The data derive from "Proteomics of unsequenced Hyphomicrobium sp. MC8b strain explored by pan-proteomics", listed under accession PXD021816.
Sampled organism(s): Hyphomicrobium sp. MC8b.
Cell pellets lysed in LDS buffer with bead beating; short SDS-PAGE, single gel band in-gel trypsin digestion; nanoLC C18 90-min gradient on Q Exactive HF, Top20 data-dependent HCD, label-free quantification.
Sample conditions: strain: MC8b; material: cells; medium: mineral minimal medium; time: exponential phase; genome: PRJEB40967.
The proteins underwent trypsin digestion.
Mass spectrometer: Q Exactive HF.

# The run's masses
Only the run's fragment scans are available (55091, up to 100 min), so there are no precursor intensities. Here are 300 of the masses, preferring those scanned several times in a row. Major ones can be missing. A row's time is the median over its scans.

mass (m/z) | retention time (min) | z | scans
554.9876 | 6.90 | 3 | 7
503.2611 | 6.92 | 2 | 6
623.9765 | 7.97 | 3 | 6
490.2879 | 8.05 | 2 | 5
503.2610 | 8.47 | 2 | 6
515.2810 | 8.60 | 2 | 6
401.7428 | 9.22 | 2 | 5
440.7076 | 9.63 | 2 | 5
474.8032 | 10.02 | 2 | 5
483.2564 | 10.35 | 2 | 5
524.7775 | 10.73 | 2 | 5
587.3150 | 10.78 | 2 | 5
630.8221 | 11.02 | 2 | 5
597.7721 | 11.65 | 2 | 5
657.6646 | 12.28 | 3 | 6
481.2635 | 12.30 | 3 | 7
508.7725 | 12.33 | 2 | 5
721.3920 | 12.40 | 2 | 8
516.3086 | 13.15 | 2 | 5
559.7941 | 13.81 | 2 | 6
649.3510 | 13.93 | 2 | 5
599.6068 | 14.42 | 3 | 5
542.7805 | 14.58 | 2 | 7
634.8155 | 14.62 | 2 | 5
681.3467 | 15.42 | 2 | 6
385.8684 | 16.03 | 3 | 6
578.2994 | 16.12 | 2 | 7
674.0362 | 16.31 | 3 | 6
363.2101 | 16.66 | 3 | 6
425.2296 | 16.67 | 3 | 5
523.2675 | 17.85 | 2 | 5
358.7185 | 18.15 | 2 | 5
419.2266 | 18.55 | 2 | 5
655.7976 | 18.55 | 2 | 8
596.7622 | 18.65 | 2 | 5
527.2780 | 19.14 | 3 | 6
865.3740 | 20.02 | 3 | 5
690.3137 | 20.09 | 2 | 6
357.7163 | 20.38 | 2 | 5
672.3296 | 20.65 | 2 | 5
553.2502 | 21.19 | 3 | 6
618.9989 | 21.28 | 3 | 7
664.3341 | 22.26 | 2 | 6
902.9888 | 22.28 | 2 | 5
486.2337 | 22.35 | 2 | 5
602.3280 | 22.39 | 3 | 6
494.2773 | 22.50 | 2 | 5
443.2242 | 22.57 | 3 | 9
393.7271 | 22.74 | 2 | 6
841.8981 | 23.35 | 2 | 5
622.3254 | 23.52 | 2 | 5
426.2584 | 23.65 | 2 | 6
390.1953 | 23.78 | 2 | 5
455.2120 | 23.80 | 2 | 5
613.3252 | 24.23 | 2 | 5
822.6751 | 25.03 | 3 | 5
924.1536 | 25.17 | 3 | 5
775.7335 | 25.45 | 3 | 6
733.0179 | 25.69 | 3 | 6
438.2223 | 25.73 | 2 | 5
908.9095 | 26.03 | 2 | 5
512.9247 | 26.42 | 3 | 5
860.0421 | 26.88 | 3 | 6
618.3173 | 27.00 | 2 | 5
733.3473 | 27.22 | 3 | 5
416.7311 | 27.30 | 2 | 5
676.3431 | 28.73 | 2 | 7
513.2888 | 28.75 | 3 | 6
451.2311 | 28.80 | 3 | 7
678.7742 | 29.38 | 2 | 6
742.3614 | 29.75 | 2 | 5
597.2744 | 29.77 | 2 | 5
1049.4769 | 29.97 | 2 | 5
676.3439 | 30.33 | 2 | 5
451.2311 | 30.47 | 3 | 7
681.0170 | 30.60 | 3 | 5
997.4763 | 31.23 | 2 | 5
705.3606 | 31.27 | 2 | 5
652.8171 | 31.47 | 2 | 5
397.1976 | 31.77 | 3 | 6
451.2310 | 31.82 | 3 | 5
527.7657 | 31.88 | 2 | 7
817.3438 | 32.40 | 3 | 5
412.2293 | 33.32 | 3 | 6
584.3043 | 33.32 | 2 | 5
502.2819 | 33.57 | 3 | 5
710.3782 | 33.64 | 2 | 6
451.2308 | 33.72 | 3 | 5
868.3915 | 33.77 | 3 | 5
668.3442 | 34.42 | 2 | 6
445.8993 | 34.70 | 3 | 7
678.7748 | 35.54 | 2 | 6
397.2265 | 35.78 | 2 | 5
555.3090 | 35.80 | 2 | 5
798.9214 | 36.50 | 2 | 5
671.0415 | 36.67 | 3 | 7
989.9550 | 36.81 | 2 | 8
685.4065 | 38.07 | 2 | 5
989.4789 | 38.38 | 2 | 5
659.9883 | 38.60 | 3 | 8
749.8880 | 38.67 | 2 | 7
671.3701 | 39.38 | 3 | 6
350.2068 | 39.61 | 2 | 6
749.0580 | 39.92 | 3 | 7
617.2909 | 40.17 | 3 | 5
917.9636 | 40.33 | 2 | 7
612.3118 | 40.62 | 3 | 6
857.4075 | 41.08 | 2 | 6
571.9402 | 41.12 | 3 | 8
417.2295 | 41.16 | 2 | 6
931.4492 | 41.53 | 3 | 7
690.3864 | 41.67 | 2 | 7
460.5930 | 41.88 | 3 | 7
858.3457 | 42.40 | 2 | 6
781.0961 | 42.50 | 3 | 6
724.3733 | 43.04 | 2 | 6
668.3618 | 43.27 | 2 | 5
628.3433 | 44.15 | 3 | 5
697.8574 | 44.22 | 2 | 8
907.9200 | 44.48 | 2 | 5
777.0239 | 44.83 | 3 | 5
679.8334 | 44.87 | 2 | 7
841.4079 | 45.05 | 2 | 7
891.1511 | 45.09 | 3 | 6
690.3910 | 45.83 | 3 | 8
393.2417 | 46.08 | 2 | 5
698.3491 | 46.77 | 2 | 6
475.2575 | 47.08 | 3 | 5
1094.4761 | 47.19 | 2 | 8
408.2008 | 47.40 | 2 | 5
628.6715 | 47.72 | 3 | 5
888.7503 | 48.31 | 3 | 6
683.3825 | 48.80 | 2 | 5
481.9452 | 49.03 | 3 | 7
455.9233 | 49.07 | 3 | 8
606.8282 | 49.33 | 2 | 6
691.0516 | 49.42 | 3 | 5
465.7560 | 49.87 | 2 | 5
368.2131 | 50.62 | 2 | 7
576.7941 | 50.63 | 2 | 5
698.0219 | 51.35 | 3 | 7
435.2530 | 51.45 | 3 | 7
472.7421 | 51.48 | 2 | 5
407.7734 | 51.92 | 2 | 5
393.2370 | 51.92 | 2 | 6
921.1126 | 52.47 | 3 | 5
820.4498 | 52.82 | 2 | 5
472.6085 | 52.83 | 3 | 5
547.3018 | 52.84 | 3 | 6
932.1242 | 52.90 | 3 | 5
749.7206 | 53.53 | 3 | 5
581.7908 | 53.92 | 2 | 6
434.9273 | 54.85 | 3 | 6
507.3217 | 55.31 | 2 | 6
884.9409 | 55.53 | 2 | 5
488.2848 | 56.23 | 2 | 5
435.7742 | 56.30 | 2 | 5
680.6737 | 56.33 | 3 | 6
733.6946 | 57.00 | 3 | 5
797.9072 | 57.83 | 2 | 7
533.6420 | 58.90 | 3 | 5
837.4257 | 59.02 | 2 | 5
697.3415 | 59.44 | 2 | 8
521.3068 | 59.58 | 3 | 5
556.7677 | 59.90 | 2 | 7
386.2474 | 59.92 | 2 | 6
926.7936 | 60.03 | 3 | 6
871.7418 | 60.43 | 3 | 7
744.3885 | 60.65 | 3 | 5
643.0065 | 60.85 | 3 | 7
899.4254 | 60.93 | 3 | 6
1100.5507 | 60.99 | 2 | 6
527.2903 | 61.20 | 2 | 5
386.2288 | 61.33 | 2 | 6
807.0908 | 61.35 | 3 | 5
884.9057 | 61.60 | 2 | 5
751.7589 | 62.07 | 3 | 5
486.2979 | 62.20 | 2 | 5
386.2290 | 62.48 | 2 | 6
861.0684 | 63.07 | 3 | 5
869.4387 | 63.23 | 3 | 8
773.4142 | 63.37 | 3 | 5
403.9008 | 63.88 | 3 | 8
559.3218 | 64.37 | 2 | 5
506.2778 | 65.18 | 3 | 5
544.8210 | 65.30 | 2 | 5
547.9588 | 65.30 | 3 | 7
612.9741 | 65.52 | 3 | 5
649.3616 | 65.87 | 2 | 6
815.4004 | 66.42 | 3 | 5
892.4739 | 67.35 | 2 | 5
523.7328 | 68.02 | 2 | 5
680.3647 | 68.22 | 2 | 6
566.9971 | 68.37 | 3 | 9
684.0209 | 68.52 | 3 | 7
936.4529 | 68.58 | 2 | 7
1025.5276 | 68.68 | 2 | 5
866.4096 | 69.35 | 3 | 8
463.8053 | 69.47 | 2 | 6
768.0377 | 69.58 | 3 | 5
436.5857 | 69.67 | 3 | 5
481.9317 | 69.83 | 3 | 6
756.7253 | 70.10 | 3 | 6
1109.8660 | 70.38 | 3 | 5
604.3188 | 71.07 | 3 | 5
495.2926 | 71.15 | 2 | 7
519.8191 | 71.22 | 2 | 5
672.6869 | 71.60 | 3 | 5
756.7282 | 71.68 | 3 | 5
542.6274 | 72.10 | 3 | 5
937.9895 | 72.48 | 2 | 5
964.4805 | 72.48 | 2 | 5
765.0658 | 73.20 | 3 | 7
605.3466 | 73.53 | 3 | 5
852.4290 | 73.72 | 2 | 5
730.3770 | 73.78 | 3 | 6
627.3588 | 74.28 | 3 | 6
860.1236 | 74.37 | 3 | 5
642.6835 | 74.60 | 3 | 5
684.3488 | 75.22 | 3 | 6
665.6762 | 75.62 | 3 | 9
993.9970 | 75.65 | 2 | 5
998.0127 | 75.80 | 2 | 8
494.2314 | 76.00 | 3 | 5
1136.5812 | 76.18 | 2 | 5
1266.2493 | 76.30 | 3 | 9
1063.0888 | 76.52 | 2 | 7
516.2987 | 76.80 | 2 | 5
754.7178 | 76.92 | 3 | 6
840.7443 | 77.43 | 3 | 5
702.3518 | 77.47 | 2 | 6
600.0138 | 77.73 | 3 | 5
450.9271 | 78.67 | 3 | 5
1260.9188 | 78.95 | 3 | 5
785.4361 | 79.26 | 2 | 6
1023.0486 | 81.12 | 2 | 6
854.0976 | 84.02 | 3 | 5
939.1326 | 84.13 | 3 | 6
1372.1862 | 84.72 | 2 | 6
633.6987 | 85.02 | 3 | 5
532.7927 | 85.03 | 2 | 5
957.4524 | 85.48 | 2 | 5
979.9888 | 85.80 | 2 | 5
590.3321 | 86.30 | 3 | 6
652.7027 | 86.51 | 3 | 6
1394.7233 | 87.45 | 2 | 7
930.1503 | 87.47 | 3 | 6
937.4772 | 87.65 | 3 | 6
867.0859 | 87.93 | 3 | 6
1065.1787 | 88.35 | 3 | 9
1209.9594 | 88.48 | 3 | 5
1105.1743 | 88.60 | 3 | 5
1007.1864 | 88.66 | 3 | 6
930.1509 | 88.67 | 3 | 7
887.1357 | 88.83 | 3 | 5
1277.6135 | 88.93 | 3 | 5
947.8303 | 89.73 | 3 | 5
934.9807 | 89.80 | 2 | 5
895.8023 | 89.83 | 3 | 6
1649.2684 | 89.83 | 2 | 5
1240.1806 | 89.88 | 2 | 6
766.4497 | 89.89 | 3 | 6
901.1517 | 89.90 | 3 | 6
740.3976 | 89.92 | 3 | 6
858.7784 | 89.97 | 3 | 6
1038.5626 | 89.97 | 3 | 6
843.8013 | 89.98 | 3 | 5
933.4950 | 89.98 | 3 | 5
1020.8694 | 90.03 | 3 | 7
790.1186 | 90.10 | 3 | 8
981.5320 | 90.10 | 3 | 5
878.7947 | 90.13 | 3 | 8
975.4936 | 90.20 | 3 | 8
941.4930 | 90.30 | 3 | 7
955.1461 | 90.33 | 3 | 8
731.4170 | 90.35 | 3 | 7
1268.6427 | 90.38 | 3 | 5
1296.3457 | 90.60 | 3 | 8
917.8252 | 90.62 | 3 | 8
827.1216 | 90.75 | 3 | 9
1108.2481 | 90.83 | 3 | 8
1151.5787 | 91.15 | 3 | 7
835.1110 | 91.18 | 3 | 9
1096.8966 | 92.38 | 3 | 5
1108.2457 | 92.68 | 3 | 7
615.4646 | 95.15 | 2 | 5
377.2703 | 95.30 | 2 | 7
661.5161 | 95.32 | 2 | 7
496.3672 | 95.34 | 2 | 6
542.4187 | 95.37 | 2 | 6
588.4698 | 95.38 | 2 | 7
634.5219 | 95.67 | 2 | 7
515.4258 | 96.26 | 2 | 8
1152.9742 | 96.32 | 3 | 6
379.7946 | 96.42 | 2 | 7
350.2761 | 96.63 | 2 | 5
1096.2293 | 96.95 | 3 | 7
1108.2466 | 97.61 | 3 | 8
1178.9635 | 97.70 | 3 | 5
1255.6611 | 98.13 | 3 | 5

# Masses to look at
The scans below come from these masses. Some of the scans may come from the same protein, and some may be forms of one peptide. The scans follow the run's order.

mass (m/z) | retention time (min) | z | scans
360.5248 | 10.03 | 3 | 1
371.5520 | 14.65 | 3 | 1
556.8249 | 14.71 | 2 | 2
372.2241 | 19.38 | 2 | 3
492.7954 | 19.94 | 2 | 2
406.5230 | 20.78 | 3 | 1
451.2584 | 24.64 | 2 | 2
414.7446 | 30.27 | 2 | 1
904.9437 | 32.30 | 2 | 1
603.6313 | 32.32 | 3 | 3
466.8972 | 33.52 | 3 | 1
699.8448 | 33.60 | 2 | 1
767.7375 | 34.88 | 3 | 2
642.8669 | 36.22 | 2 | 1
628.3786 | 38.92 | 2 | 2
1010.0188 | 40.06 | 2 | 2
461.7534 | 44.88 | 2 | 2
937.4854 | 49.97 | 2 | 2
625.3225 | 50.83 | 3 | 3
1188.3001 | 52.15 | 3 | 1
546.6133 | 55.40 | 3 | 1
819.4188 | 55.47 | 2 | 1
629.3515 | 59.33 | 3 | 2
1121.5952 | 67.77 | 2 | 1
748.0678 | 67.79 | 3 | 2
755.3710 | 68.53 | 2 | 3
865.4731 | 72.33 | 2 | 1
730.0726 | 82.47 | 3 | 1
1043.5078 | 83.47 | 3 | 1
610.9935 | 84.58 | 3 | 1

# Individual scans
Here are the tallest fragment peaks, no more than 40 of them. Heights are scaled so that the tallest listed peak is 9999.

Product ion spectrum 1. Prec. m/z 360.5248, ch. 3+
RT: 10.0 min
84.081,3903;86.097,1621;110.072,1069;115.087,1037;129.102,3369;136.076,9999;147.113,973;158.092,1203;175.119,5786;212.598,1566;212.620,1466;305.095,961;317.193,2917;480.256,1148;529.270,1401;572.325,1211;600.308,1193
Peaks accounted for:
m/z 175.119: y1
m/z 317.193: y3
m/z 480.256: y4
m/z 529.270: b5
m/z 600.308: b6
m/z 158.092: y1-NH3
m/z 136.076: imm. Y
Potential peptides:
  VDRSAAYAAR	strong
From: Methionine adenosyltransferase (SAMN04488557_3453, A0A1I7NTQ4, Hyphomicrobium facile)

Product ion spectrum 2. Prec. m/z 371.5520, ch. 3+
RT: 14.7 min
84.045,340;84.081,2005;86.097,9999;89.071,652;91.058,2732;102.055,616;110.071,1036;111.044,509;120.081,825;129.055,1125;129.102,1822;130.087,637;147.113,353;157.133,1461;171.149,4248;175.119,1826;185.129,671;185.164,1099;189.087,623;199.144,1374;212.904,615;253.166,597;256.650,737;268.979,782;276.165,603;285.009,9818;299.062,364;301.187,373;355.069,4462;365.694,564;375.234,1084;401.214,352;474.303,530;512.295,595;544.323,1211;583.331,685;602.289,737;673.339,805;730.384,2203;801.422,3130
Peaks accounted for:
m/z 147.113: y1
m/z 301.187: y3
m/z 544.323: y5
m/z 730.384: y7
m/z 365.694: y7^2+
m/z 801.422: y8
m/z 401.214: y8^2+
m/z 199.144: b2
m/z 129.102: y1-H2O
m/z 130.087: y1-NH3
m/z 171.149: a2
m/z 84.045: imm. E-H2O
m/z 84.081: imm. K-NH3
m/z 86.097: imm. L/I
m/z 102.055: imm. E
Potential peptides:
  VVIAGESRGPK	very strong
From: Methionine adenosyltransferase (SAMN04488557_3453, A0A1I7NTQ4, Hyphomicrobium facile)

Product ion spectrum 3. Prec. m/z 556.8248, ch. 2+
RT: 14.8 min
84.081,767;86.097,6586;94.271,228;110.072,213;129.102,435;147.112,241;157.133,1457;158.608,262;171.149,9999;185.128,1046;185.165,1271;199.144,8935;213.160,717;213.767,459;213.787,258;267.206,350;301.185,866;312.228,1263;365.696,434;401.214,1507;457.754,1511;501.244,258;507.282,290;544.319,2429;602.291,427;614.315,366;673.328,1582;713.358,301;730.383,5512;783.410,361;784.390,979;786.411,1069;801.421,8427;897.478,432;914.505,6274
The same neutral mass as scan 2, in a different charge state and at about the same time. Recurring here: scan 2's b2, y1, y3, y5, y7, y7^2+, y8 and y8^2+.
Peaks accounted for:
m/z 147.112: y1
m/z 301.185: y3
m/z 544.319: y5
m/z 730.383: y7
m/z 365.696: y7^2+
m/z 801.421: y8
m/z 401.214: y8^2+
m/z 914.505: y9
m/z 457.754: y9^2+
m/z 199.144: b2
m/z 312.228: b3
m/z 129.102: y1-H2O
m/z 713.358: y7-NH3
m/z 783.410: y8-H2O
m/z 784.390: y8-NH3
m/z 897.478: y9-NH3
m/z 171.149: a2
m/z 157.133: int. IA-CO
m/z 185.128: int. IA
m/z 185.165: int. VI-CO
m/z 213.160: int. VI
m/z 84.081: imm. K-NH3
m/z 86.097: imm. L/I
Potential peptides:
  VVIAGESRGPK	very strong
From: Methionine adenosyltransferase (SAMN04488557_3453, A0A1I7NTQ4, Hyphomicrobium facile)

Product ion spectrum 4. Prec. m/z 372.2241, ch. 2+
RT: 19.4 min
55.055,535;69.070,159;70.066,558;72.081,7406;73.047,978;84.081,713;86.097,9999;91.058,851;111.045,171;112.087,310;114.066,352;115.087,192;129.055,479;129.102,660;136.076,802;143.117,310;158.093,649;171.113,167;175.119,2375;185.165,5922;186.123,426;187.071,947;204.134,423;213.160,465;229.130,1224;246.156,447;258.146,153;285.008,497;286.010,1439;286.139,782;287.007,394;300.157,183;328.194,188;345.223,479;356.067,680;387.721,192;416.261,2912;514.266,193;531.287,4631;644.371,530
Peaks accounted for:
m/z 175.119: y1
m/z 246.156: y2
m/z 345.223: y3
m/z 416.261: y4
m/z 531.287: y5
m/z 644.371: y6
m/z 213.160: b2
m/z 158.093: y1-NH3
m/z 229.130: y2-NH3
m/z 328.194: y3-NH3
m/z 514.266: y5-NH3
m/z 185.165: a2
m/z 143.117: int. AV-CO
m/z 171.113: int. AV
m/z 187.071: int. DA
m/z 286.139: int. DAV
m/z 300.157: int. IDA
m/z 72.081: imm. V
m/z 86.097: imm. L/I
m/z 112.087: imm. R-NH3
Potential peptides:
  VIDAVAR	very strong
From: a variant or close relative of Inosine-5'-monophosphate dehydrogenase (guaB, A0A1I7NJT1, Hyphomicrobium facile)

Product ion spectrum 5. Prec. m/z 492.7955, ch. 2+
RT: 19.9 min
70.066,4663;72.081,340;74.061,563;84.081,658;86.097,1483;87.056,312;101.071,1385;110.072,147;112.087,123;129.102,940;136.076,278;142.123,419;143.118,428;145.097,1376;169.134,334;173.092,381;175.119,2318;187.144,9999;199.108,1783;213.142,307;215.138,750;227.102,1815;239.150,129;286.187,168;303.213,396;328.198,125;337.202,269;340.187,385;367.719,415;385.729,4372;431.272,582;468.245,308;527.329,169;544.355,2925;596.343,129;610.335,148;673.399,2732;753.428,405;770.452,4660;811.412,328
Peaks accounted for:
m/z 175.119: y1
m/z 303.213: y2
m/z 431.272: y3
m/z 544.355: y4
m/z 673.399: y5
m/z 337.202: y5^2+
m/z 770.452: y6
m/z 385.729: y6^2+
m/z 215.138: b2
m/z 286.187: y2-NH3
m/z 527.329: y4-NH3
m/z 328.198: y5-H2O^2+
m/z 753.428: y6-NH3
m/z 74.061: a1
m/z 187.144: a2
m/z 199.108: int. PE-CO
m/z 227.102: int. PE
m/z 340.187: int. IPE
m/z 468.245: int. PELQ
m/z 596.343: int. PELQK
m/z 70.066: imm. P
m/z 84.081: imm. K-NH3
m/z 86.097: imm. L/I
m/z 101.071: imm. Q
m/z 112.087: imm. R-NH3
Potential peptides:
  TIPELQKR	very strong
From: Inosine-5'-monophosphate dehydrogenase (guaB, A0A1I7NJT1, Hyphomicrobium facile)

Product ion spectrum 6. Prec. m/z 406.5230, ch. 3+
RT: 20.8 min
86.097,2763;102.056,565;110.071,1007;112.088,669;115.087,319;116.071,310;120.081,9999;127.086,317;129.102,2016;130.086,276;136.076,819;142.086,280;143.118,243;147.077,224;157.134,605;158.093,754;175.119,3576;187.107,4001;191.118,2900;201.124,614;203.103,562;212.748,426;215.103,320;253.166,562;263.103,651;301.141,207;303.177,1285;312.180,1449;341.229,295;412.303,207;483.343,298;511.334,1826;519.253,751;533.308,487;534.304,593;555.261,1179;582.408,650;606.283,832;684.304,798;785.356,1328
Peaks accounted for:
m/z 175.119: y1
m/z 312.180: y2
m/z 555.261: y4
m/z 684.304: y5
m/z 785.356: y6
m/z 158.093: y1-NH3
m/z 191.118: a2
m/z 187.107: int. DV-CO
m/z 201.124: int. VT
m/z 215.103: int. DV
m/z 263.103: int. FD
m/z 102.056: imm. E
m/z 110.071: imm. H
m/z 112.088: imm. R-NH3
m/z 120.081: imm. F
Potential peptides:
  AFDVTENEHR	moderate
From: N5-carboxyaminoimidazole ribonucleotide synthase (purK, A0A1I7MV98, Hyphomicrobium facile), if the peptide is right

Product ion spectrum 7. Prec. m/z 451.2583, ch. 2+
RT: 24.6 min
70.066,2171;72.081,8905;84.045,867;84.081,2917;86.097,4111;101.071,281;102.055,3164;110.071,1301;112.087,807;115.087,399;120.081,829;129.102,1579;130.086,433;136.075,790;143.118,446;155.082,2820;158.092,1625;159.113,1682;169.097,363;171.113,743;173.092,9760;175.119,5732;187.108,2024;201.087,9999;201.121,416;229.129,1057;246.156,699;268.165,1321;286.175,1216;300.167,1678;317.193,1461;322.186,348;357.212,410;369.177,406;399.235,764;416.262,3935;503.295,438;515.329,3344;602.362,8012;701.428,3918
Peaks accounted for:
m/z 175.119: y1
m/z 246.156: y2
m/z 317.193: y3
m/z 416.262: y4
m/z 515.329: y5
m/z 602.362: y6
m/z 701.428: y7
m/z 201.087: b2
m/z 158.092: y1-NH3
m/z 229.129: y2-NH3
m/z 300.167: y3-NH3
m/z 399.235: y4-NH3
m/z 369.177: b4-H2O
m/z 173.092: a2
m/z 143.118: int. VA-CO
m/z 159.113: int. VS-CO
m/z 169.097: int. VS-H2O
m/z 171.113: int. VA
m/z 187.108: int. VS
m/z 268.165: int. VSV-H2O
m/z 286.175: int. VSV
m/z 357.212: int. SVVA
m/z 72.081: imm. V
m/z 84.045: imm. E-H2O
m/z 102.055: imm. E
m/z 112.087: imm. R-NH3
Potential peptides:
  AEVSVVAAR	very strong
From: N5-carboxyaminoimidazole ribonucleotide synthase (purK, A0A1I7MV98, Hyphomicrobium facile)

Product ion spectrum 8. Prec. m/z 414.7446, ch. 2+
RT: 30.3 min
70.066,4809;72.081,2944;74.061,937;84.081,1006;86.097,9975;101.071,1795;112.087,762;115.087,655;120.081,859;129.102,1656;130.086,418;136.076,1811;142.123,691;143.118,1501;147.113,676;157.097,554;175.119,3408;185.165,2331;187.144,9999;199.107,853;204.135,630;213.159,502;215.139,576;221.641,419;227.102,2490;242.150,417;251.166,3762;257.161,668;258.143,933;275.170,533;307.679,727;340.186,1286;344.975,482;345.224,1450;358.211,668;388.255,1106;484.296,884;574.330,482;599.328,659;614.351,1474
Relative to scan 5, the neutral mass is about 156.10 Da lighter. Recurring here: that scan's b2. Shifted by that mass, divided by the ion's charge: that scan's y2 to 147.113 (y1 here), y3 to 275.170 (y2 here), y4 to 388.255 (y3 here), y6 to 614.351 (y5 here), y6^2+ to 307.679 (y5^2+ here).
Peaks accounted for:
m/z 147.113: y1
m/z 275.170: y2
m/z 388.255: y3
m/z 614.351: y5
m/z 307.679: y5^2+
m/z 215.139: b2
m/z 129.102: y1-H2O
m/z 130.086: y1-NH3
m/z 257.161: y2-H2O
m/z 258.143: y2-NH3
m/z 74.061: a1
m/z 187.144: a2
m/z 199.107: int. PE-CO
m/z 227.102: int. PE
m/z 242.150: int. LQ
m/z 340.186: int. IPE
m/z 70.066: imm. P
m/z 84.081: imm. K-NH3
m/z 86.097: imm. L/I
m/z 101.071: imm. Q
Potential peptides:
  TIPELQK	strong
From: Inosine-5'-monophosphate dehydrogenase (guaB, A0A1I7NJT1, Hyphomicrobium facile)

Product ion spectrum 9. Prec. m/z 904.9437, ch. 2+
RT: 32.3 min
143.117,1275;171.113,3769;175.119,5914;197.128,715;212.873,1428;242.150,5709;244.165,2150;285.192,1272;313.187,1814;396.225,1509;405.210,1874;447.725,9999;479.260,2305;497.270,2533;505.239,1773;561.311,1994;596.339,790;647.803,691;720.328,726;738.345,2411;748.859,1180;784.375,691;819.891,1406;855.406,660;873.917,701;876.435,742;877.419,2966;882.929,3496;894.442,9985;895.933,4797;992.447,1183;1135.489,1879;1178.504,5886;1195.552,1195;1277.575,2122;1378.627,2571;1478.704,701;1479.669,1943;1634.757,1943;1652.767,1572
Peaks accounted for:
m/z 175.119: y1
m/z 405.210: y3
m/z 561.311: y4
m/z 894.442: y7
m/z 505.239: y8^2+
m/z 647.803: y11^2+
m/z 748.859: y13^2+
m/z 784.375: y14^2+
m/z 819.891: y15^2+
m/z 855.406: y16^2+
m/z 171.113: b2
m/z 242.150: b3
m/z 313.187: b4
m/z 1634.757: b16
m/z 876.435: y7-H2O
m/z 877.419: y7-NH3
m/z 992.447: y8-NH3
m/z 1178.504: y10-NH3
m/z 1277.575: y11-NH3
m/z 1378.627: y12-NH3
m/z 1479.669: y13-NH3
m/z 396.225: b5-H2O
m/z 497.270: b6-H2O
m/z 596.339: b7-H2O
m/z 143.117: a2
m/z 285.192: a4
m/z 895.933: precursor-H2O^2+
Potential peptides:
  VAAATTVGEDGFERTER	very strong
From: Inosine-5'-monophosphate dehydrogenase (guaB, A0A1I7NJT1, Hyphomicrobium facile)

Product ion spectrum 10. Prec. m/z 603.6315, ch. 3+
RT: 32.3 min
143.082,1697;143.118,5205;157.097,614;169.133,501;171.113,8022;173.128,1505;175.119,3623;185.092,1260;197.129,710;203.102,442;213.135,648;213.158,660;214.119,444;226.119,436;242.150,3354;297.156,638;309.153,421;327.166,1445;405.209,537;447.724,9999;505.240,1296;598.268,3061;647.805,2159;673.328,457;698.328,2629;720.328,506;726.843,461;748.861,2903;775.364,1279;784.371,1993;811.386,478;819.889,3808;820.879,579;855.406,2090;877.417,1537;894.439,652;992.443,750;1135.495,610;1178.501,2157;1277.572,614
Same neutral mass as scan 9, at another charge and at about the same time. Recurring here: scan 9's y1, y3, y7, y8^2+, y11^2+, y14^2+, y15^2+ and y16^2+.
Peaks accounted for:
m/z 175.119: y1
m/z 405.209: y3
m/z 894.439: y7
m/z 447.724: y7^2+
m/z 505.240: y8^2+
m/z 598.268: y10^2+
m/z 647.805: y11^2+
m/z 698.328: y12^2+
m/z 784.371: y14^2+
m/z 819.889: y15^2+
m/z 855.406: y16^2+
m/z 171.113: b2
m/z 242.150: b3
m/z 673.328: y5-NH3
m/z 877.417: y7-NH3
m/z 992.443: y8-NH3
m/z 1178.501: y10-NH3
m/z 1277.572: y11-NH3
m/z 775.364: y14-H2O^2+
m/z 143.118: a2
m/z 143.082: int. AA
m/z 157.097: int. VG
m/z 185.092: int. TT-H2O
m/z 203.102: int. TT
m/z 214.119: int. AAA
Potential peptides:
  VAAATTVGEDGFERTER	very strong
From: Inosine-5'-monophosphate dehydrogenase (guaB, A0A1I7NJT1, Hyphomicrobium facile)

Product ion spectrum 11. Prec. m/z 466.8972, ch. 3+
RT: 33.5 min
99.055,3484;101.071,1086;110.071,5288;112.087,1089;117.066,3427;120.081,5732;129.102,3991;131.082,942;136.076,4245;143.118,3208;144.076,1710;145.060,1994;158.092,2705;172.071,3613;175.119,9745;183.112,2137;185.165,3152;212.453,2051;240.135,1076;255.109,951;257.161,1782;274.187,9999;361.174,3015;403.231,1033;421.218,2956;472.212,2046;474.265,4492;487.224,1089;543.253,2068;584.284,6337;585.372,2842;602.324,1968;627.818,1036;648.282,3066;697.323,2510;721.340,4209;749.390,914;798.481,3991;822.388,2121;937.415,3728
Peaks accounted for:
m/z 175.119: y1
m/z 274.187: y2
m/z 403.231: y3
m/z 474.265: y4
m/z 602.324: y5
m/z 749.390: y6
m/z 627.818: y10^2+
m/z 145.060: b2
m/z 487.224: b5
m/z 158.092: y1-NH3
m/z 257.161: y2-NH3
m/z 117.066: a2
m/z 101.071: imm. Q
m/z 112.087: imm. R-NH3
m/z 120.081: imm. F
m/z 136.076: imm. Y
Potential peptides:
  GSADRYFQAEVR	very strong
From: Inosine-5'-monophosphate dehydrogenase (guaB, A0A1I7NJT1, Hyphomicrobium facile)

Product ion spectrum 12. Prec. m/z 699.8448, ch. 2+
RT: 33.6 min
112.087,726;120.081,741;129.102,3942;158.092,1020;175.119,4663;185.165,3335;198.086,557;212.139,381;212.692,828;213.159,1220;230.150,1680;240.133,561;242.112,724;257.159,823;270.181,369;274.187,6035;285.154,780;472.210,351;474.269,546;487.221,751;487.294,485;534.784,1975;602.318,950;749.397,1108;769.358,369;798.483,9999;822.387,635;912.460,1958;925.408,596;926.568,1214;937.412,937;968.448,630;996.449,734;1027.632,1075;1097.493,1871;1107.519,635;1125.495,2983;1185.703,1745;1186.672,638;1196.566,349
Same neutral mass as scan 11, in a different charge state and at about the same time. Shared peaks include that scan's b5, y1, y2, y4, y5 and y6.
Peaks accounted for:
m/z 175.119: y1
m/z 274.187: y2
m/z 474.269: y4
m/z 602.318: y5
m/z 749.397: y6
m/z 912.460: y7
m/z 534.784: y8^2+
m/z 487.221: b5
m/z 925.408: b8
m/z 996.449: b9
m/z 1125.495: b10
m/z 158.092: y1-NH3
m/z 257.159: y2-NH3
m/z 198.086: b3-H2O
m/z 1097.493: a10
m/z 112.087: imm. R-NH3
m/z 120.081: imm. F
Potential peptides:
  GSADRYFQAEVR	very strong
From: Inosine-5'-monophosphate dehydrogenase (guaB, A0A1I7NJT1, Hyphomicrobium facile)

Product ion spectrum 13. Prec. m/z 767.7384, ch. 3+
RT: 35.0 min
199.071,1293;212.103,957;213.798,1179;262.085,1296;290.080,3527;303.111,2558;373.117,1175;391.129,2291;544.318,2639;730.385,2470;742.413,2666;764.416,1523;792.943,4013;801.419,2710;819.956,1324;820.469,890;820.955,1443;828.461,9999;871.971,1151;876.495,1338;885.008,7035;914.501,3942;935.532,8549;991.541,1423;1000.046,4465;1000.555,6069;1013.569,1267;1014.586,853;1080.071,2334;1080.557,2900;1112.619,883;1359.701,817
Compared with scan 3, this peptide measures about 1188.56 Da heavier. Recurring here: scan 3's y5, y7, y8 and y9.
Peaks accounted for:
m/z 544.318: y5
m/z 730.385: y7
m/z 801.419: y8
m/z 914.501: y9
m/z 1013.569: y10
m/z 742.413: y14^2+
m/z 792.943: y15^2+
m/z 828.461: y16^2+
m/z 885.008: y17^2+
m/z 935.532: y18^2+
m/z 1000.046: y19^2+
m/z 1080.071: y20^2+
m/z 303.111: b3
m/z 819.956: y16-NH3^2+
m/z 876.495: y17-NH3^2+
m/z 991.541: y19-NH3^2+
m/z 262.085: int. C[Carbamidomethyl]E-CO
m/z 290.080: int. C[Carbamidomethyl]E
m/z 373.117: int. C[Carbamidomethyl]ET-H2O
m/z 391.129: int. C[Carbamidomethyl]ET
m/z 1000.555: y19^2+ iso1
Potential peptides:
  AAC[Carbamidomethyl]ETLATTNRVVIAGESRGPK	very strong
From: Methionine adenosyltransferase (SAMN04488557_3453, A0A1I7NTQ4, Hyphomicrobium facile)

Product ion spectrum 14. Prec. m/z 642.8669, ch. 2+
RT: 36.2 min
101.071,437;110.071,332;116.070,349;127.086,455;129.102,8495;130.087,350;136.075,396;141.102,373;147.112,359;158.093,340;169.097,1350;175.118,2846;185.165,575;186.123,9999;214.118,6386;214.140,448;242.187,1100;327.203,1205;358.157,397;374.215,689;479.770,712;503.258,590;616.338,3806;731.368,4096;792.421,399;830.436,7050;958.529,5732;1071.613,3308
Peaks accounted for:
m/z 175.118: y1
m/z 374.215: y3
m/z 503.258: y4
m/z 616.338: y5
m/z 1071.613: y9
m/z 214.118: b2
m/z 158.093: y1-NH3
m/z 186.123: a2
m/z 101.071: imm. Q
Potential peptides:
  NVVKVEIEQAR	moderate
From: NAD kinase (nadK, N0B799, Hyphomicrobium denitrificans), if the peptide is right

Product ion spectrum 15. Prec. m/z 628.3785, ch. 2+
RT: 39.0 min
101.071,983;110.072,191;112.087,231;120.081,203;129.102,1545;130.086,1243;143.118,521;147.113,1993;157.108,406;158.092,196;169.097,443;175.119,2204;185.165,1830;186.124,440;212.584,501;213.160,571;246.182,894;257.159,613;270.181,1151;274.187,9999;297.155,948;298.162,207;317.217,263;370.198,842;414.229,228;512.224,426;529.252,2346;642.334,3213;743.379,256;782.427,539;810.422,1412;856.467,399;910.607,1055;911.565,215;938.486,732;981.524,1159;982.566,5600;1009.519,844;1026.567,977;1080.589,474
Peaks accounted for:
m/z 175.119: y1
m/z 274.187: y2
m/z 213.160: b2
m/z 270.181: b3
m/z 982.566: b9
m/z 157.108: y1-H2O
m/z 158.092: y1-NH3
m/z 257.159: y2-NH3
m/z 642.334: y5-NH3
m/z 743.379: y6-NH3
m/z 856.467: y7-NH3
m/z 1026.567: y9-NH3
m/z 185.165: a2
m/z 112.087: imm. R-NH3
Potential peptides:
  LVGILTNRDVR	strong
From: Inosine-5'-monophosphate dehydrogenase (guaB, A0A1I7NJT1, Hyphomicrobium facile)

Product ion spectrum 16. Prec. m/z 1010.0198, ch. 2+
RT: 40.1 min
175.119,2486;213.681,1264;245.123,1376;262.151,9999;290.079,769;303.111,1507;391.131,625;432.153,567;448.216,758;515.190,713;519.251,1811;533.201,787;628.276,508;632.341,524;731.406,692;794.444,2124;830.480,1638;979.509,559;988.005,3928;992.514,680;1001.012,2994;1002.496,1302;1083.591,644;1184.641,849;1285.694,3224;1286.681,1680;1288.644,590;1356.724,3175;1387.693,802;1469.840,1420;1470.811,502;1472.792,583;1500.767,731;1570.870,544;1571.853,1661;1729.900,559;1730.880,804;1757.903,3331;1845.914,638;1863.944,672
Compared with scan 13, the neutral mass is about 282.17 Da lighter. Recurring here: that scan's b3. Moved by the same mass: scan 13's y5 to 262.151 (y2 here), y7 to 448.216 (y4 here), y8 to 519.251 (y5 here), y9 to 632.341 (y6 here), y10 to 731.406 (y7 here).
Peaks accounted for:
m/z 175.119: y1
m/z 262.151: y2
m/z 448.216: y4
m/z 519.251: y5
m/z 632.341: y6
m/z 731.406: y7
m/z 830.480: y8
m/z 794.444: y15^2+
m/z 303.111: b3
m/z 432.153: b4
m/z 533.201: b5
m/z 1288.644: b12
m/z 1387.693: b13
m/z 1500.767: b14
m/z 1757.903: b17
m/z 245.123: y2-NH3
m/z 1083.591: y10-NH3
m/z 1184.641: y11-NH3
m/z 1285.694: y12-NH3
m/z 1356.724: y13-NH3
m/z 1570.870: y15-NH3
m/z 515.190: b5-H2O
m/z 628.276: b6-H2O
m/z 1472.792: a14
m/z 1729.900: a17
m/z 1001.012: precursor-H2O^2+
m/z 290.079: int. C[Carbamidomethyl]E
m/z 391.131: int. C[Carbamidomethyl]ET
Potential peptides:
  AAC[Carbamidomethyl]ETLATTNRVVIAGESR	very strong
From: Methionine adenosyltransferase (SAMN04488557_3453, A0A1I7NTQ4, Hyphomicrobium facile)

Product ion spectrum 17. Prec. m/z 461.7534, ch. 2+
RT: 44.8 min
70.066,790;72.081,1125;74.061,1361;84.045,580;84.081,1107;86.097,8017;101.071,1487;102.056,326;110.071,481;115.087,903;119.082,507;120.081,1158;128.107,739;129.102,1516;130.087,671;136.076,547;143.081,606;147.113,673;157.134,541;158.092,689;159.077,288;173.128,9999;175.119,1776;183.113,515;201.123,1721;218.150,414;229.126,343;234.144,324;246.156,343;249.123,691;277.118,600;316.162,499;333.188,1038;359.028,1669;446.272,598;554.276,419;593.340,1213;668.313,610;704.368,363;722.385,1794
Peaks accounted for:
m/z 175.119: y1
m/z 246.156: y2
m/z 333.188: y3
m/z 446.272: y4
m/z 593.340: y5
m/z 722.385: y6
m/z 201.123: b2
m/z 158.092: y1-NH3
m/z 229.126: y2-NH3
m/z 316.162: y3-NH3
m/z 704.368: y6-H2O
m/z 183.113: b2-H2O
m/z 74.061: a1
m/z 173.128: a2
m/z 159.077: int. SA
m/z 249.123: int. EF-CO
m/z 277.118: int. EF
m/z 72.081: imm. V
m/z 84.045: imm. E-H2O
m/z 86.097: imm. L/I
m/z 102.056: imm. E
m/z 120.081: imm. F
Potential peptides:
  TVEFLSAR	very strong
From: N5-carboxyaminoimidazole ribonucleotide synthase (purK, A0A1I7MV98, Hyphomicrobium facile)

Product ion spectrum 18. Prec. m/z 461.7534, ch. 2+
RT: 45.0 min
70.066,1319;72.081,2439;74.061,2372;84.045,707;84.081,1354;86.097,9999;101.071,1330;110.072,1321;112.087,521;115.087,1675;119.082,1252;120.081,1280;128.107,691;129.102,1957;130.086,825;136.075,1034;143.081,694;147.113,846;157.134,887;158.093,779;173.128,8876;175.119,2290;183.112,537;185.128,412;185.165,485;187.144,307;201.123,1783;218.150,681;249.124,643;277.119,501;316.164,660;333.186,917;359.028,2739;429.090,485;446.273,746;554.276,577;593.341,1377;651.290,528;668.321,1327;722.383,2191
Same precursor as scan 17 and at about the same time. Shared peaks include that scan's b2, y1, y3, y4, y5 and y6.
Peaks accounted for:
m/z 175.119: y1
m/z 333.186: y3
m/z 446.273: y4
m/z 593.341: y5
m/z 722.383: y6
m/z 201.123: b2
m/z 158.093: y1-NH3
m/z 316.164: y3-NH3
m/z 183.112: b2-H2O
m/z 74.061: a1
m/z 173.128: a2
m/z 249.124: int. EF-CO
m/z 277.119: int. EF
m/z 72.081: imm. V
m/z 84.045: imm. E-H2O
m/z 86.097: imm. L/I
m/z 112.087: imm. R-NH3
m/z 120.081: imm. F
Potential peptides:
  TVEFLSAR	very strong
From: N5-carboxyaminoimidazole ribonucleotide synthase (purK, A0A1I7MV98, Hyphomicrobium facile)

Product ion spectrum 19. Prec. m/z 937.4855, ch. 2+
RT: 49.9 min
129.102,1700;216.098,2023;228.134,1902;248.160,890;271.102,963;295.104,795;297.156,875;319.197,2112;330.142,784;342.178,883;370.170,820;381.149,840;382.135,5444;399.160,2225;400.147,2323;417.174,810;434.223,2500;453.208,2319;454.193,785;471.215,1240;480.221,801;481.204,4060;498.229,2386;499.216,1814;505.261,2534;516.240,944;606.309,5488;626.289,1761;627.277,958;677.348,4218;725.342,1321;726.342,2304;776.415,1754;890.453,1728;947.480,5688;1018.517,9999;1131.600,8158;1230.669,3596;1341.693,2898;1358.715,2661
Peaks accounted for:
m/z 248.160: y2
m/z 319.197: y3
m/z 434.223: y4
m/z 505.261: y5
m/z 606.309: y6
m/z 677.348: y7
m/z 776.415: y8
m/z 890.453: y9
m/z 947.480: y10
m/z 1018.517: y11
m/z 1131.600: y12
m/z 1230.669: y13
m/z 1358.715: y14
m/z 216.098: b2
m/z 330.142: b3
m/z 417.174: b4
m/z 516.240: b5
m/z 129.102: y1-H2O
m/z 1341.693: y14-NH3
m/z 399.160: b4-H2O
m/z 400.147: b4-NH3
m/z 498.229: b5-H2O
m/z 499.216: b5-NH3
m/z 626.289: b6-H2O
m/z 627.277: b6-NH3
m/z 726.342: b7-NH3
m/z 228.134: int. VQ
m/z 342.178: int. AGNV
Potential peptides:
  QSNSVQVIAGNVATADATK	very strong
From: Inosine-5'-monophosphate dehydrogenase (guaB, A0A1I7NJT1, Hyphomicrobium facile)

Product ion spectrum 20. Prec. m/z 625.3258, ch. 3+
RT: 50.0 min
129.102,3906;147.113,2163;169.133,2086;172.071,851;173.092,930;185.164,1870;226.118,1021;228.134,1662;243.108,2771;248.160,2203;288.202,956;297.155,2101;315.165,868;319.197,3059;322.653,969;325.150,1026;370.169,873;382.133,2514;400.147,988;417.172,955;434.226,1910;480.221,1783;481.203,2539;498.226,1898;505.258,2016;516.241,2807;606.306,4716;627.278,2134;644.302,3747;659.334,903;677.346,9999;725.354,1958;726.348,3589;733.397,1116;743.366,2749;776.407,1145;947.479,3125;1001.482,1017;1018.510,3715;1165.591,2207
Same neutral mass as scan 19, at another charge and at about the same time. Shared peaks include scan 19's y3, y4, y5, y6, y7, y8, y10 and y11.
Peaks accounted for:
m/z 147.113: y1
m/z 248.160: y2
m/z 319.197: y3
m/z 434.226: y4
m/z 505.258: y5
m/z 606.306: y6
m/z 677.346: y7
m/z 776.407: y8
m/z 947.479: y10
m/z 1018.510: y11
m/z 417.172: b4
m/z 516.241: b5
m/z 644.302: b6
m/z 743.366: b7
m/z 129.102: y1-H2O
m/z 659.334: y7-H2O
m/z 1001.482: y11-NH3
m/z 400.147: b4-NH3
m/z 498.226: b5-H2O
m/z 627.278: b6-NH3
m/z 725.354: b7-H2O
m/z 726.348: b7-NH3
m/z 172.071: int. GN
m/z 173.092: int. AT
m/z 228.134: int. VQ
m/z 243.108: int. AGN
m/z 297.155: int. SVQ-H2O
m/z 315.165: int. SVQ
Potential peptides:
  QSNSVQVIAGNVATADATK	very strong
From: Inosine-5'-monophosphate dehydrogenase (guaB, A0A1I7NJT1, Hyphomicrobium facile)

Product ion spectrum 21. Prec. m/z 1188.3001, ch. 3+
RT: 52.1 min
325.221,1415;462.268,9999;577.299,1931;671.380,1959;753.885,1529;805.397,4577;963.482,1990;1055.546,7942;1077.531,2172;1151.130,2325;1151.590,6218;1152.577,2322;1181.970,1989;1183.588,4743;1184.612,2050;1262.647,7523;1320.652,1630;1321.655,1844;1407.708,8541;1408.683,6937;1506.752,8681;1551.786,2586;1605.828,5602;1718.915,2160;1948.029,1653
Peaks accounted for:
m/z 462.268: y4
m/z 577.299: y5
m/z 805.397: y7
m/z 1055.546: y9
m/z 1183.588: y10
m/z 1320.652: y11
m/z 1407.708: y12
m/z 1506.752: y13
m/z 753.885: y13^2+
m/z 1605.828: y14
m/z 1718.915: y15
m/z 1948.029: y17
m/z 671.380: b6
m/z 963.482: b8
m/z 1077.531: b9
m/z 1262.647: b11
m/z 1181.970: precursor-H2O^3+
m/z 325.221: int. KPV
m/z 1321.655: y11 iso1
Potential peptides:
  SQVTVRYENGKPVGVTQIVVSHQHIVEDLSSR at M+1	strong
From: Methionine adenosyltransferase (SAMN04488557_3453, A0A1I7NTQ4, Hyphomicrobium facile)

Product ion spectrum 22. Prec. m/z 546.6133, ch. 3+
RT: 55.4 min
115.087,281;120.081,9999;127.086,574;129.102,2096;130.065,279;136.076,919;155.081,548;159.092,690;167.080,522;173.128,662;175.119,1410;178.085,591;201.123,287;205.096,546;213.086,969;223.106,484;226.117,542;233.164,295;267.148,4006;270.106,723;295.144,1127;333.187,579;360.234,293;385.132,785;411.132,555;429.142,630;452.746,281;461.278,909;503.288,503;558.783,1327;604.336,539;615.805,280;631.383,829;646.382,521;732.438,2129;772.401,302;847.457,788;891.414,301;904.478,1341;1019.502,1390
Peaks accounted for:
m/z 360.234: y3
m/z 461.278: y4
m/z 631.383: y6
m/z 732.438: y7
m/z 847.457: y8
m/z 904.478: y9
m/z 452.746: y9^2+
m/z 1019.502: y10
m/z 558.783: y11^2+
m/z 615.805: y13^2+
m/z 295.144: b2
m/z 129.102: y1-H2O
m/z 267.148: a2
m/z 127.086: int. GP-CO
m/z 155.081: int. GP
m/z 213.086: int. PD
m/z 270.106: int. GPD
m/z 385.132: int. PDGD
m/z 120.081: imm. F
Potential peptides:
  FFIGGPDGDTGLTGRK	very strong
From: Methionine adenosyltransferase (SAMN04488557_3453, A0A1I7NTQ4, Hyphomicrobium facile)

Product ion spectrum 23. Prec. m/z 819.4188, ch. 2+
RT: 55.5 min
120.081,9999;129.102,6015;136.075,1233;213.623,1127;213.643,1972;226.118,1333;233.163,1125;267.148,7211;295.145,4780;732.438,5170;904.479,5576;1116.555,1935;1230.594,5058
The same neutral mass as scan 22, at another charge and at about the same time. The peaks in common include scan 22's b2, y7 and y9.
Peaks accounted for:
m/z 732.438: y7
m/z 904.479: y9
m/z 1116.555: y11
m/z 1230.594: y13
m/z 295.145: b2
m/z 129.102: y1-H2O
m/z 267.148: a2
m/z 120.081: imm. F
Potential peptides:
  FFIGGPDGDTGLTGRK	strong
From: Methionine adenosyltransferase (SAMN04488557_3453, A0A1I7NTQ4, Hyphomicrobium facile)

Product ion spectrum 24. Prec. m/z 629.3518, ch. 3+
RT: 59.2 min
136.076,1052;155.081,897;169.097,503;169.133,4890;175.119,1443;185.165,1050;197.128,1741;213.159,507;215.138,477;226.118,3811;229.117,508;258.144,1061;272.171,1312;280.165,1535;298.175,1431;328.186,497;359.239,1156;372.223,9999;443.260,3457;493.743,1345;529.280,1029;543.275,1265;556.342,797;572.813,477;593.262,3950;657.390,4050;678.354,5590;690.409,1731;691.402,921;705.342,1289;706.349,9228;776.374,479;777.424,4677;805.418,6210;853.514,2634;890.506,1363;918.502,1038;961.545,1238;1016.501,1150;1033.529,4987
Peaks accounted for:
m/z 372.223: y3
m/z 443.260: y4
m/z 556.342: y5
m/z 657.390: y6
m/z 853.514: y8
m/z 593.262: b5
m/z 706.349: b6
m/z 805.418: b7
m/z 918.502: b8
m/z 1033.529: b9
m/z 258.144: y2-NH3
m/z 1016.501: b9-NH3
m/z 678.354: a6
m/z 777.424: a7
m/z 890.506: a8
m/z 169.097: int. AP
m/z 169.133: int. PV-CO
m/z 185.165: int. IV-CO
m/z 197.128: int. PV
m/z 213.159: int. IV
m/z 215.138: int. TI
m/z 226.118: int. PQ
m/z 229.117: int. LD
m/z 280.165: int. PVT-H2O
m/z 298.175: int. PVT
m/z 328.186: int. VLD
m/z 136.076: imm. Y
Potential peptides:
  RYESGIVLDPVTIAPQK	very strong
From: Inosine-5'-monophosphate dehydrogenase (guaB, A0A1I7NJT1, Hyphomicrobium facile)

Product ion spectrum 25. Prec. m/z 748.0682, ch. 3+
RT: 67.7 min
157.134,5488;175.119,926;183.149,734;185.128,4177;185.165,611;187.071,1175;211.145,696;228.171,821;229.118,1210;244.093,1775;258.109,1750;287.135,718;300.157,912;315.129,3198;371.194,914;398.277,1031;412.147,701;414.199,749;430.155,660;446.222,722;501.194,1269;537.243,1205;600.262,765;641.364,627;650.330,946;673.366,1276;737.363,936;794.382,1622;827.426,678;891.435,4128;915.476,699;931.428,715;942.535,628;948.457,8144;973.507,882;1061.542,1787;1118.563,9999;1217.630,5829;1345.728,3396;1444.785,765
Peaks accounted for:
m/z 175.119: y1
m/z 537.243: y4
m/z 650.330: y5
m/z 737.363: y6
m/z 794.382: y7
m/z 891.435: y8
m/z 446.222: y8^2+
m/z 948.457: y9
m/z 1061.542: y10
m/z 1118.563: y11
m/z 1217.630: y12
m/z 1345.728: y13
m/z 673.366: y13^2+
m/z 1444.785: y14
m/z 915.476: y19^2+
m/z 185.128: b2
m/z 931.428: y9-NH3
m/z 157.134: a2
m/z 187.071: int. DA
m/z 228.171: int. VK
m/z 229.118: int. ID
m/z 244.093: int. DAG
m/z 258.109: int. ADA
m/z 300.157: int. IDA
m/z 315.129: int. DAGA
m/z 398.277: int. AVKV
Potential peptides:
  ALIDAGADAVKVGIGPGSIC[Carbamidomethyl]TTR	very strong
From: a variant or close relative of Inosine-5'-monophosphate dehydrogenase (guaB, A0A1I7NJT1, Hyphomicrobium facile)

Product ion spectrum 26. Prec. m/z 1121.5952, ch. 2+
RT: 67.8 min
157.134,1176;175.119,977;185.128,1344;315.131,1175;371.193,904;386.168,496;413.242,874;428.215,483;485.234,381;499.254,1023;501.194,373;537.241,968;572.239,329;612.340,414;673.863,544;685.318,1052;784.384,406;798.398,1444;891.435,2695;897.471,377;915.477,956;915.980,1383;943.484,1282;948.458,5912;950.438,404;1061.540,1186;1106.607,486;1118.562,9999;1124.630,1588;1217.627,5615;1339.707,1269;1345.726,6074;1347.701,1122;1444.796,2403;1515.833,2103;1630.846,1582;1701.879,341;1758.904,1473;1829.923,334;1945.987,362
The same neutral mass as scan 25, in a different charge state and at about the same time. Shared peaks include that scan's y8, y9, y10, y11, y12, y13, y14 and y19^2+.
Peaks accounted for:
m/z 175.119: y1
m/z 537.241: y4
m/z 891.435: y8
m/z 948.458: y9
m/z 1061.540: y10
m/z 1118.562: y11
m/z 1217.627: y12
m/z 1345.726: y13
m/z 1444.796: y14
m/z 1515.833: y15
m/z 1630.846: y16
m/z 1701.879: y17
m/z 1758.904: y18
m/z 915.477: y19^2+
m/z 185.128: b2
m/z 413.242: b4
m/z 612.340: b7
m/z 798.398: b9
m/z 897.471: b10
m/z 1124.630: b12
m/z 1106.607: b12-H2O
m/z 157.134: a2
m/z 315.131: int. DAGA
m/z 915.980: y19^2+ iso1
Potential peptides:
  ALIDAGADAVKVGIGPGSIC[Carbamidomethyl]TTR	very strong
From: a variant or close relative of Inosine-5'-monophosphate dehydrogenase (guaB, A0A1I7NJT1, Hyphomicrobium facile)

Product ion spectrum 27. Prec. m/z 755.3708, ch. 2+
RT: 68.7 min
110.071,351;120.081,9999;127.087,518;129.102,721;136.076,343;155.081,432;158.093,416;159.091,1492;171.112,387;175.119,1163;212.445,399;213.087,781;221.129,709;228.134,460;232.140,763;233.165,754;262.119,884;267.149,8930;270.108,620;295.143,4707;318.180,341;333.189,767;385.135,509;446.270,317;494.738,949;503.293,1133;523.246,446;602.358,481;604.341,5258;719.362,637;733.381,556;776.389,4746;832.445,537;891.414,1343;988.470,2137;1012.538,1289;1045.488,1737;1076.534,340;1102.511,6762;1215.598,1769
Against scan 22, this peptide measures about 128.09 Da lighter. The peaks in common include that scan's b2. Shifted by that mass: that scan's y3 to 232.140 (y2 here), y4 to 333.189 (y3 here), y6 to 503.293 (y5 here), y7 to 604.341 (y6 here), y8 to 719.362 (y7 here).
Peaks accounted for:
m/z 175.119: y1
m/z 232.140: y2
m/z 333.189: y3
m/z 446.270: y4
m/z 503.293: y5
m/z 604.341: y6
m/z 719.362: y7
m/z 776.389: y8
m/z 891.414: y9
m/z 988.470: y10
m/z 494.738: y10^2+
m/z 1045.488: y11
m/z 523.246: y11^2+
m/z 1102.511: y12
m/z 1215.598: y13
m/z 295.143: b2
m/z 158.093: y1-NH3
m/z 267.149: a2
m/z 127.087: int. GP-CO
m/z 155.081: int. GP
m/z 171.112: int. IG
m/z 213.087: int. PD
m/z 228.134: int. IGG
m/z 270.108: int. GPD
m/z 318.180: int. FIG
m/z 385.135: int. PDGD
m/z 120.081: imm. F
Potential peptides:
  FFIGGPDGDTGLTGR	very strong
From: Methionine adenosyltransferase (SAMN04488557_3453, A0A1I7NTQ4, Hyphomicrobium facile)

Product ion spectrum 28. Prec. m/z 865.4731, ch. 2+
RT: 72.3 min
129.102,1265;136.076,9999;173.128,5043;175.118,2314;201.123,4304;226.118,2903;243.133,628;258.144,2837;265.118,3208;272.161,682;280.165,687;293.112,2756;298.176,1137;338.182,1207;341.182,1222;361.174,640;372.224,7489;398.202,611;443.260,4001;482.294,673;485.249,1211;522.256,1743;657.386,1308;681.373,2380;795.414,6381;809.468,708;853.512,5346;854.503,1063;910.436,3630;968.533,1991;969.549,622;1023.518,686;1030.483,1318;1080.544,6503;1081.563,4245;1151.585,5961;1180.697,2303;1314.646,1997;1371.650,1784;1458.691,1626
Against scan 24, the neutral mass is about 156.10 Da lighter. Shared peaks include scan 24's y3, y4, y6 and y8.
Peaks accounted for:
m/z 372.224: y3
m/z 443.260: y4
m/z 657.386: y6
m/z 853.512: y8
m/z 968.533: y9
m/z 1180.697: y11
m/z 293.112: b2
m/z 129.102: y1-H2O
m/z 258.144: y2-NH3
m/z 265.118: a2
m/z 280.165: int. PVT-H2O
m/z 298.176: int. PVT
m/z 482.294: int. PVTIA
m/z 136.076: imm. Y
Potential peptides:
  YESGIVLDPVTIAPQK	strong
From: Inosine-5'-monophosphate dehydrogenase (guaB, A0A1I7NJT1, Hyphomicrobium facile)
Likely co-fragmented peptide: SLASGYAGIDNPVFYR [z=2] - y1 175.118, b2 201.123, b3 272.161, y2 338.182, y3 485.249, y5 681.373, y6 795.414, y7 910.436, y8 1023.518, y9 1080.544, y10 1151.585, y11 1314.646, y13 1458.691

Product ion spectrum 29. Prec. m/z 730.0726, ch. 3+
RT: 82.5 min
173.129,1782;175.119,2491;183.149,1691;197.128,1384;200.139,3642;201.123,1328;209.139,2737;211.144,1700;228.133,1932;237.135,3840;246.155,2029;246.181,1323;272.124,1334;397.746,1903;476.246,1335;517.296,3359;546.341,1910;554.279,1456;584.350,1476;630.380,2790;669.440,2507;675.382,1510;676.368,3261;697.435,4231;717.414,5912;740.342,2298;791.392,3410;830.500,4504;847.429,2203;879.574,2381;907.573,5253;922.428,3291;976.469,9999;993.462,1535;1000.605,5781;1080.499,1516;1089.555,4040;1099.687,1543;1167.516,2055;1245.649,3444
Peaks accounted for:
m/z 175.119: y1
m/z 246.155: y2
m/z 476.246: y4
m/z 676.368: y6
m/z 791.392: y7
m/z 922.428: y8
m/z 993.462: y9
m/z 1080.499: y10
m/z 201.123: b2
m/z 584.350: b5
m/z 697.435: b6
m/z 397.746: b7^2+
m/z 907.573: b8
m/z 173.129: a2
m/z 669.440: a6
m/z 879.574: a8
Potential peptides:
  SIRLNIPLLSSAMDTVTEAR at M+1	strong
From: Inosine-5'-monophosphate dehydrogenase (guaB, A0A1I7NJT1, Hyphomicrobium facile)

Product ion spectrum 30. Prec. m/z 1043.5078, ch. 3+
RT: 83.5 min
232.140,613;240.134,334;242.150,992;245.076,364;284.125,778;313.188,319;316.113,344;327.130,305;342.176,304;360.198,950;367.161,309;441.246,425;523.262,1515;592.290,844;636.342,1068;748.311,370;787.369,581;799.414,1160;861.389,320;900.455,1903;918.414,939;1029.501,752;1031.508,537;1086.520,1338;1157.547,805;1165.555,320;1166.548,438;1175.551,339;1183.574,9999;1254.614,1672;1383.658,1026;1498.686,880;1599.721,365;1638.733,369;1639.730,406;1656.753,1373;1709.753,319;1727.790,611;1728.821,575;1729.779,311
Peaks accounted for:
m/z 232.140: y2
m/z 360.198: y3
m/z 523.262: y4
m/z 636.342: y5
m/z 799.414: y6
m/z 900.455: y7
m/z 1029.501: y8
m/z 1086.520: y9
m/z 1183.574: y10
m/z 592.290: y10^2+
m/z 1254.614: y11
m/z 1383.658: y12
m/z 1498.686: y13
m/z 1599.721: y14
m/z 1656.753: y15
m/z 1165.555: y10-H2O
m/z 1166.548: y10-NH3
m/z 1638.733: y15-H2O
m/z 1639.730: y15-NH3
m/z 245.076: int. DE
m/z 284.125: int. PGE
m/z 313.188: int. IAAG
m/z 316.113: int. DEA
Potential peptides:
  AIAAGASC[Carbamidomethyl]VMIGSLLGGTDEAPGETYLYQGR	strong
From: Inosine-5'-monophosphate dehydrogenase (guaB, A0A1I7NJT1, Hyphomicrobium facile)

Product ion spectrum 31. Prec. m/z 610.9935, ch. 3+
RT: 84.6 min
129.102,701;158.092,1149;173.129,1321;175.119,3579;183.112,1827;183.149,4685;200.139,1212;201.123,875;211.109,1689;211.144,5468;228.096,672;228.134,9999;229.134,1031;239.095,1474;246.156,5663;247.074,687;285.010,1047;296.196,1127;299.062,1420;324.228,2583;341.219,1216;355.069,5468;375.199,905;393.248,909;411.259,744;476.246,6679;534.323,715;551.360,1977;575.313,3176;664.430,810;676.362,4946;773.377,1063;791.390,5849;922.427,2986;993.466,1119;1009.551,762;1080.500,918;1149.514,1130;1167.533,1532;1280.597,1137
Peaks accounted for:
m/z 175.119: y1
m/z 246.156: y2
m/z 375.199: y3
m/z 476.246: y4
m/z 575.313: y5
m/z 676.362: y6
m/z 791.390: y7
m/z 922.427: y8
m/z 993.466: y9
m/z 1080.500: y10
m/z 1167.533: y11
m/z 228.134: b2
m/z 341.219: b3
m/z 551.360: b5
m/z 158.092: y1-NH3
m/z 773.377: y7-H2O
m/z 1149.514: y11-H2O
m/z 211.109: b2-NH3
m/z 534.323: b5-NH3
m/z 200.139: a2
m/z 173.129: int. LS-CO
m/z 183.112: int. LS-H2O
m/z 183.149: int. IP-CO
m/z 201.123: int. LS
m/z 211.144: int. IP
m/z 247.074: int. MD
m/z 324.228: int. IPL
m/z 411.259: int. PLLS
Potential peptides:
  LNIPLLSSAMDTVTEAR	very strong
From: Inosine-5'-monophosphate dehydrogenase (guaB, A0A1I7NJT1, Hyphomicrobium facile)

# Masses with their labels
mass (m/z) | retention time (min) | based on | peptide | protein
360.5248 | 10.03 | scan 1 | VDRSAAYAAR | Methionine adenosyltransferase (A0A1I7NTQ4)
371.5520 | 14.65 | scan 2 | VVIAGESRGPK | Methionine adenosyltransferase (A0A1I7NTQ4)
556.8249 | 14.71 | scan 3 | VVIAGESRGPK | Methionine adenosyltransferase (A0A1I7NTQ4)
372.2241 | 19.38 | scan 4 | VIDAVAR | a variant or close relative of guaB
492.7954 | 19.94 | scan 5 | TIPELQKR | guaB
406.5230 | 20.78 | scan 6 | AFDVTENEHR (uncertain) | purK, if the peptide is right
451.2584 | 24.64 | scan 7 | AEVSVVAAR | purK
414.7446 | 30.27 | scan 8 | TIPELQK | guaB
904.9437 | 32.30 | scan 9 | VAAATTVGEDGFERTER | guaB
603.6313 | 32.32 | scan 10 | VAAATTVGEDGFERTER | guaB
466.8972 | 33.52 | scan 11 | GSADRYFQAEVR | guaB
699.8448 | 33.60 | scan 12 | GSADRYFQAEVR | guaB
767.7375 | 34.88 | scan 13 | AAC[Carbamidomethyl]ETLATTNRVVIAGESRGPK | Methionine adenosyltransferase (A0A1I7NTQ4)
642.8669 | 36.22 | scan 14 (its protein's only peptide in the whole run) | NVVKVEIEQAR (uncertain) | nadK, if the peptide is right (rests on one peptide)
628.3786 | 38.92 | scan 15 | LVGILTNRDVR | guaB
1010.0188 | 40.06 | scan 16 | AAC[Carbamidomethyl]ETLATTNRVVIAGESR | Methionine adenosyltransferase (A0A1I7NTQ4)
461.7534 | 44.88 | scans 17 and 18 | TVEFLSAR | purK
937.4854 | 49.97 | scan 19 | QSNSVQVIAGNVATADATK | guaB
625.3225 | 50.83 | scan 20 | QSNSVQVIAGNVATADATK | guaB
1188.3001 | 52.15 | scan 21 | SQVTVRYENGKPVGVTQIVVSHQHIVEDLSSR at M+1 | Methionine adenosyltransferase (A0A1I7NTQ4)
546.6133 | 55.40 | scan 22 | FFIGGPDGDTGLTGRK | Methionine adenosyltransferase (A0A1I7NTQ4)
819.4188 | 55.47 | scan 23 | FFIGGPDGDTGLTGRK | Methionine adenosyltransferase (A0A1I7NTQ4)
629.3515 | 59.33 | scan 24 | RYESGIVLDPVTIAPQK | guaB
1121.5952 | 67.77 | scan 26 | ALIDAGADAVKVGIGPGSIC[Carbamidomethyl]TTR | a variant or close relative of guaB
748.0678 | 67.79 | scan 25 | ALIDAGADAVKVGIGPGSIC[Carbamidomethyl]TTR | a variant or close relative of guaB
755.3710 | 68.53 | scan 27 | FFIGGPDGDTGLTGR | Methionine adenosyltransferase (A0A1I7NTQ4)
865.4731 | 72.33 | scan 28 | YESGIVLDPVTIAPQK | guaB
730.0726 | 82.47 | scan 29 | SIRLNIPLLSSAMDTVTEAR at M+1 | guaB
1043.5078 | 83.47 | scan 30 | AIAAGASC[Carbamidomethyl]VMIGSLLGGTDEAPGETYLYQGR | guaB
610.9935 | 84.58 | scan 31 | LNIPLLSSAMDTVTEAR | guaB

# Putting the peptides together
- Scans 1, 2, 3, 13, 16, 21, 22, 23 and 27: 7 peptides of Methionine adenosyltransferase (SAMN04488557_3453, A0A1I7NTQ4, Hyphomicrobium facile). These scans cover residues 49-70, 181-212, 245-260 and 285-294 of its 401 residues.
- Scans 4, 5, 8, 9, 10, 11, 12, 15, 19, 20, 24, 25, 26, 28, 29, 30 and 31: 13 peptides of Inosine-5'-monophosphate dehydrogenase (guaB, A0A1I7NJT1, Hyphomicrobium facile) or of its close relatives.
- Scans 7, 17 and 18: 2 peptides of N5-carboxyaminoimidazole ribonucleotide synthase (purK, A0A1I7MV98, Hyphomicrobium facile). These scans cover residues 87-94 and 193-201 of its 369 residues. Scan 6 may belong here too.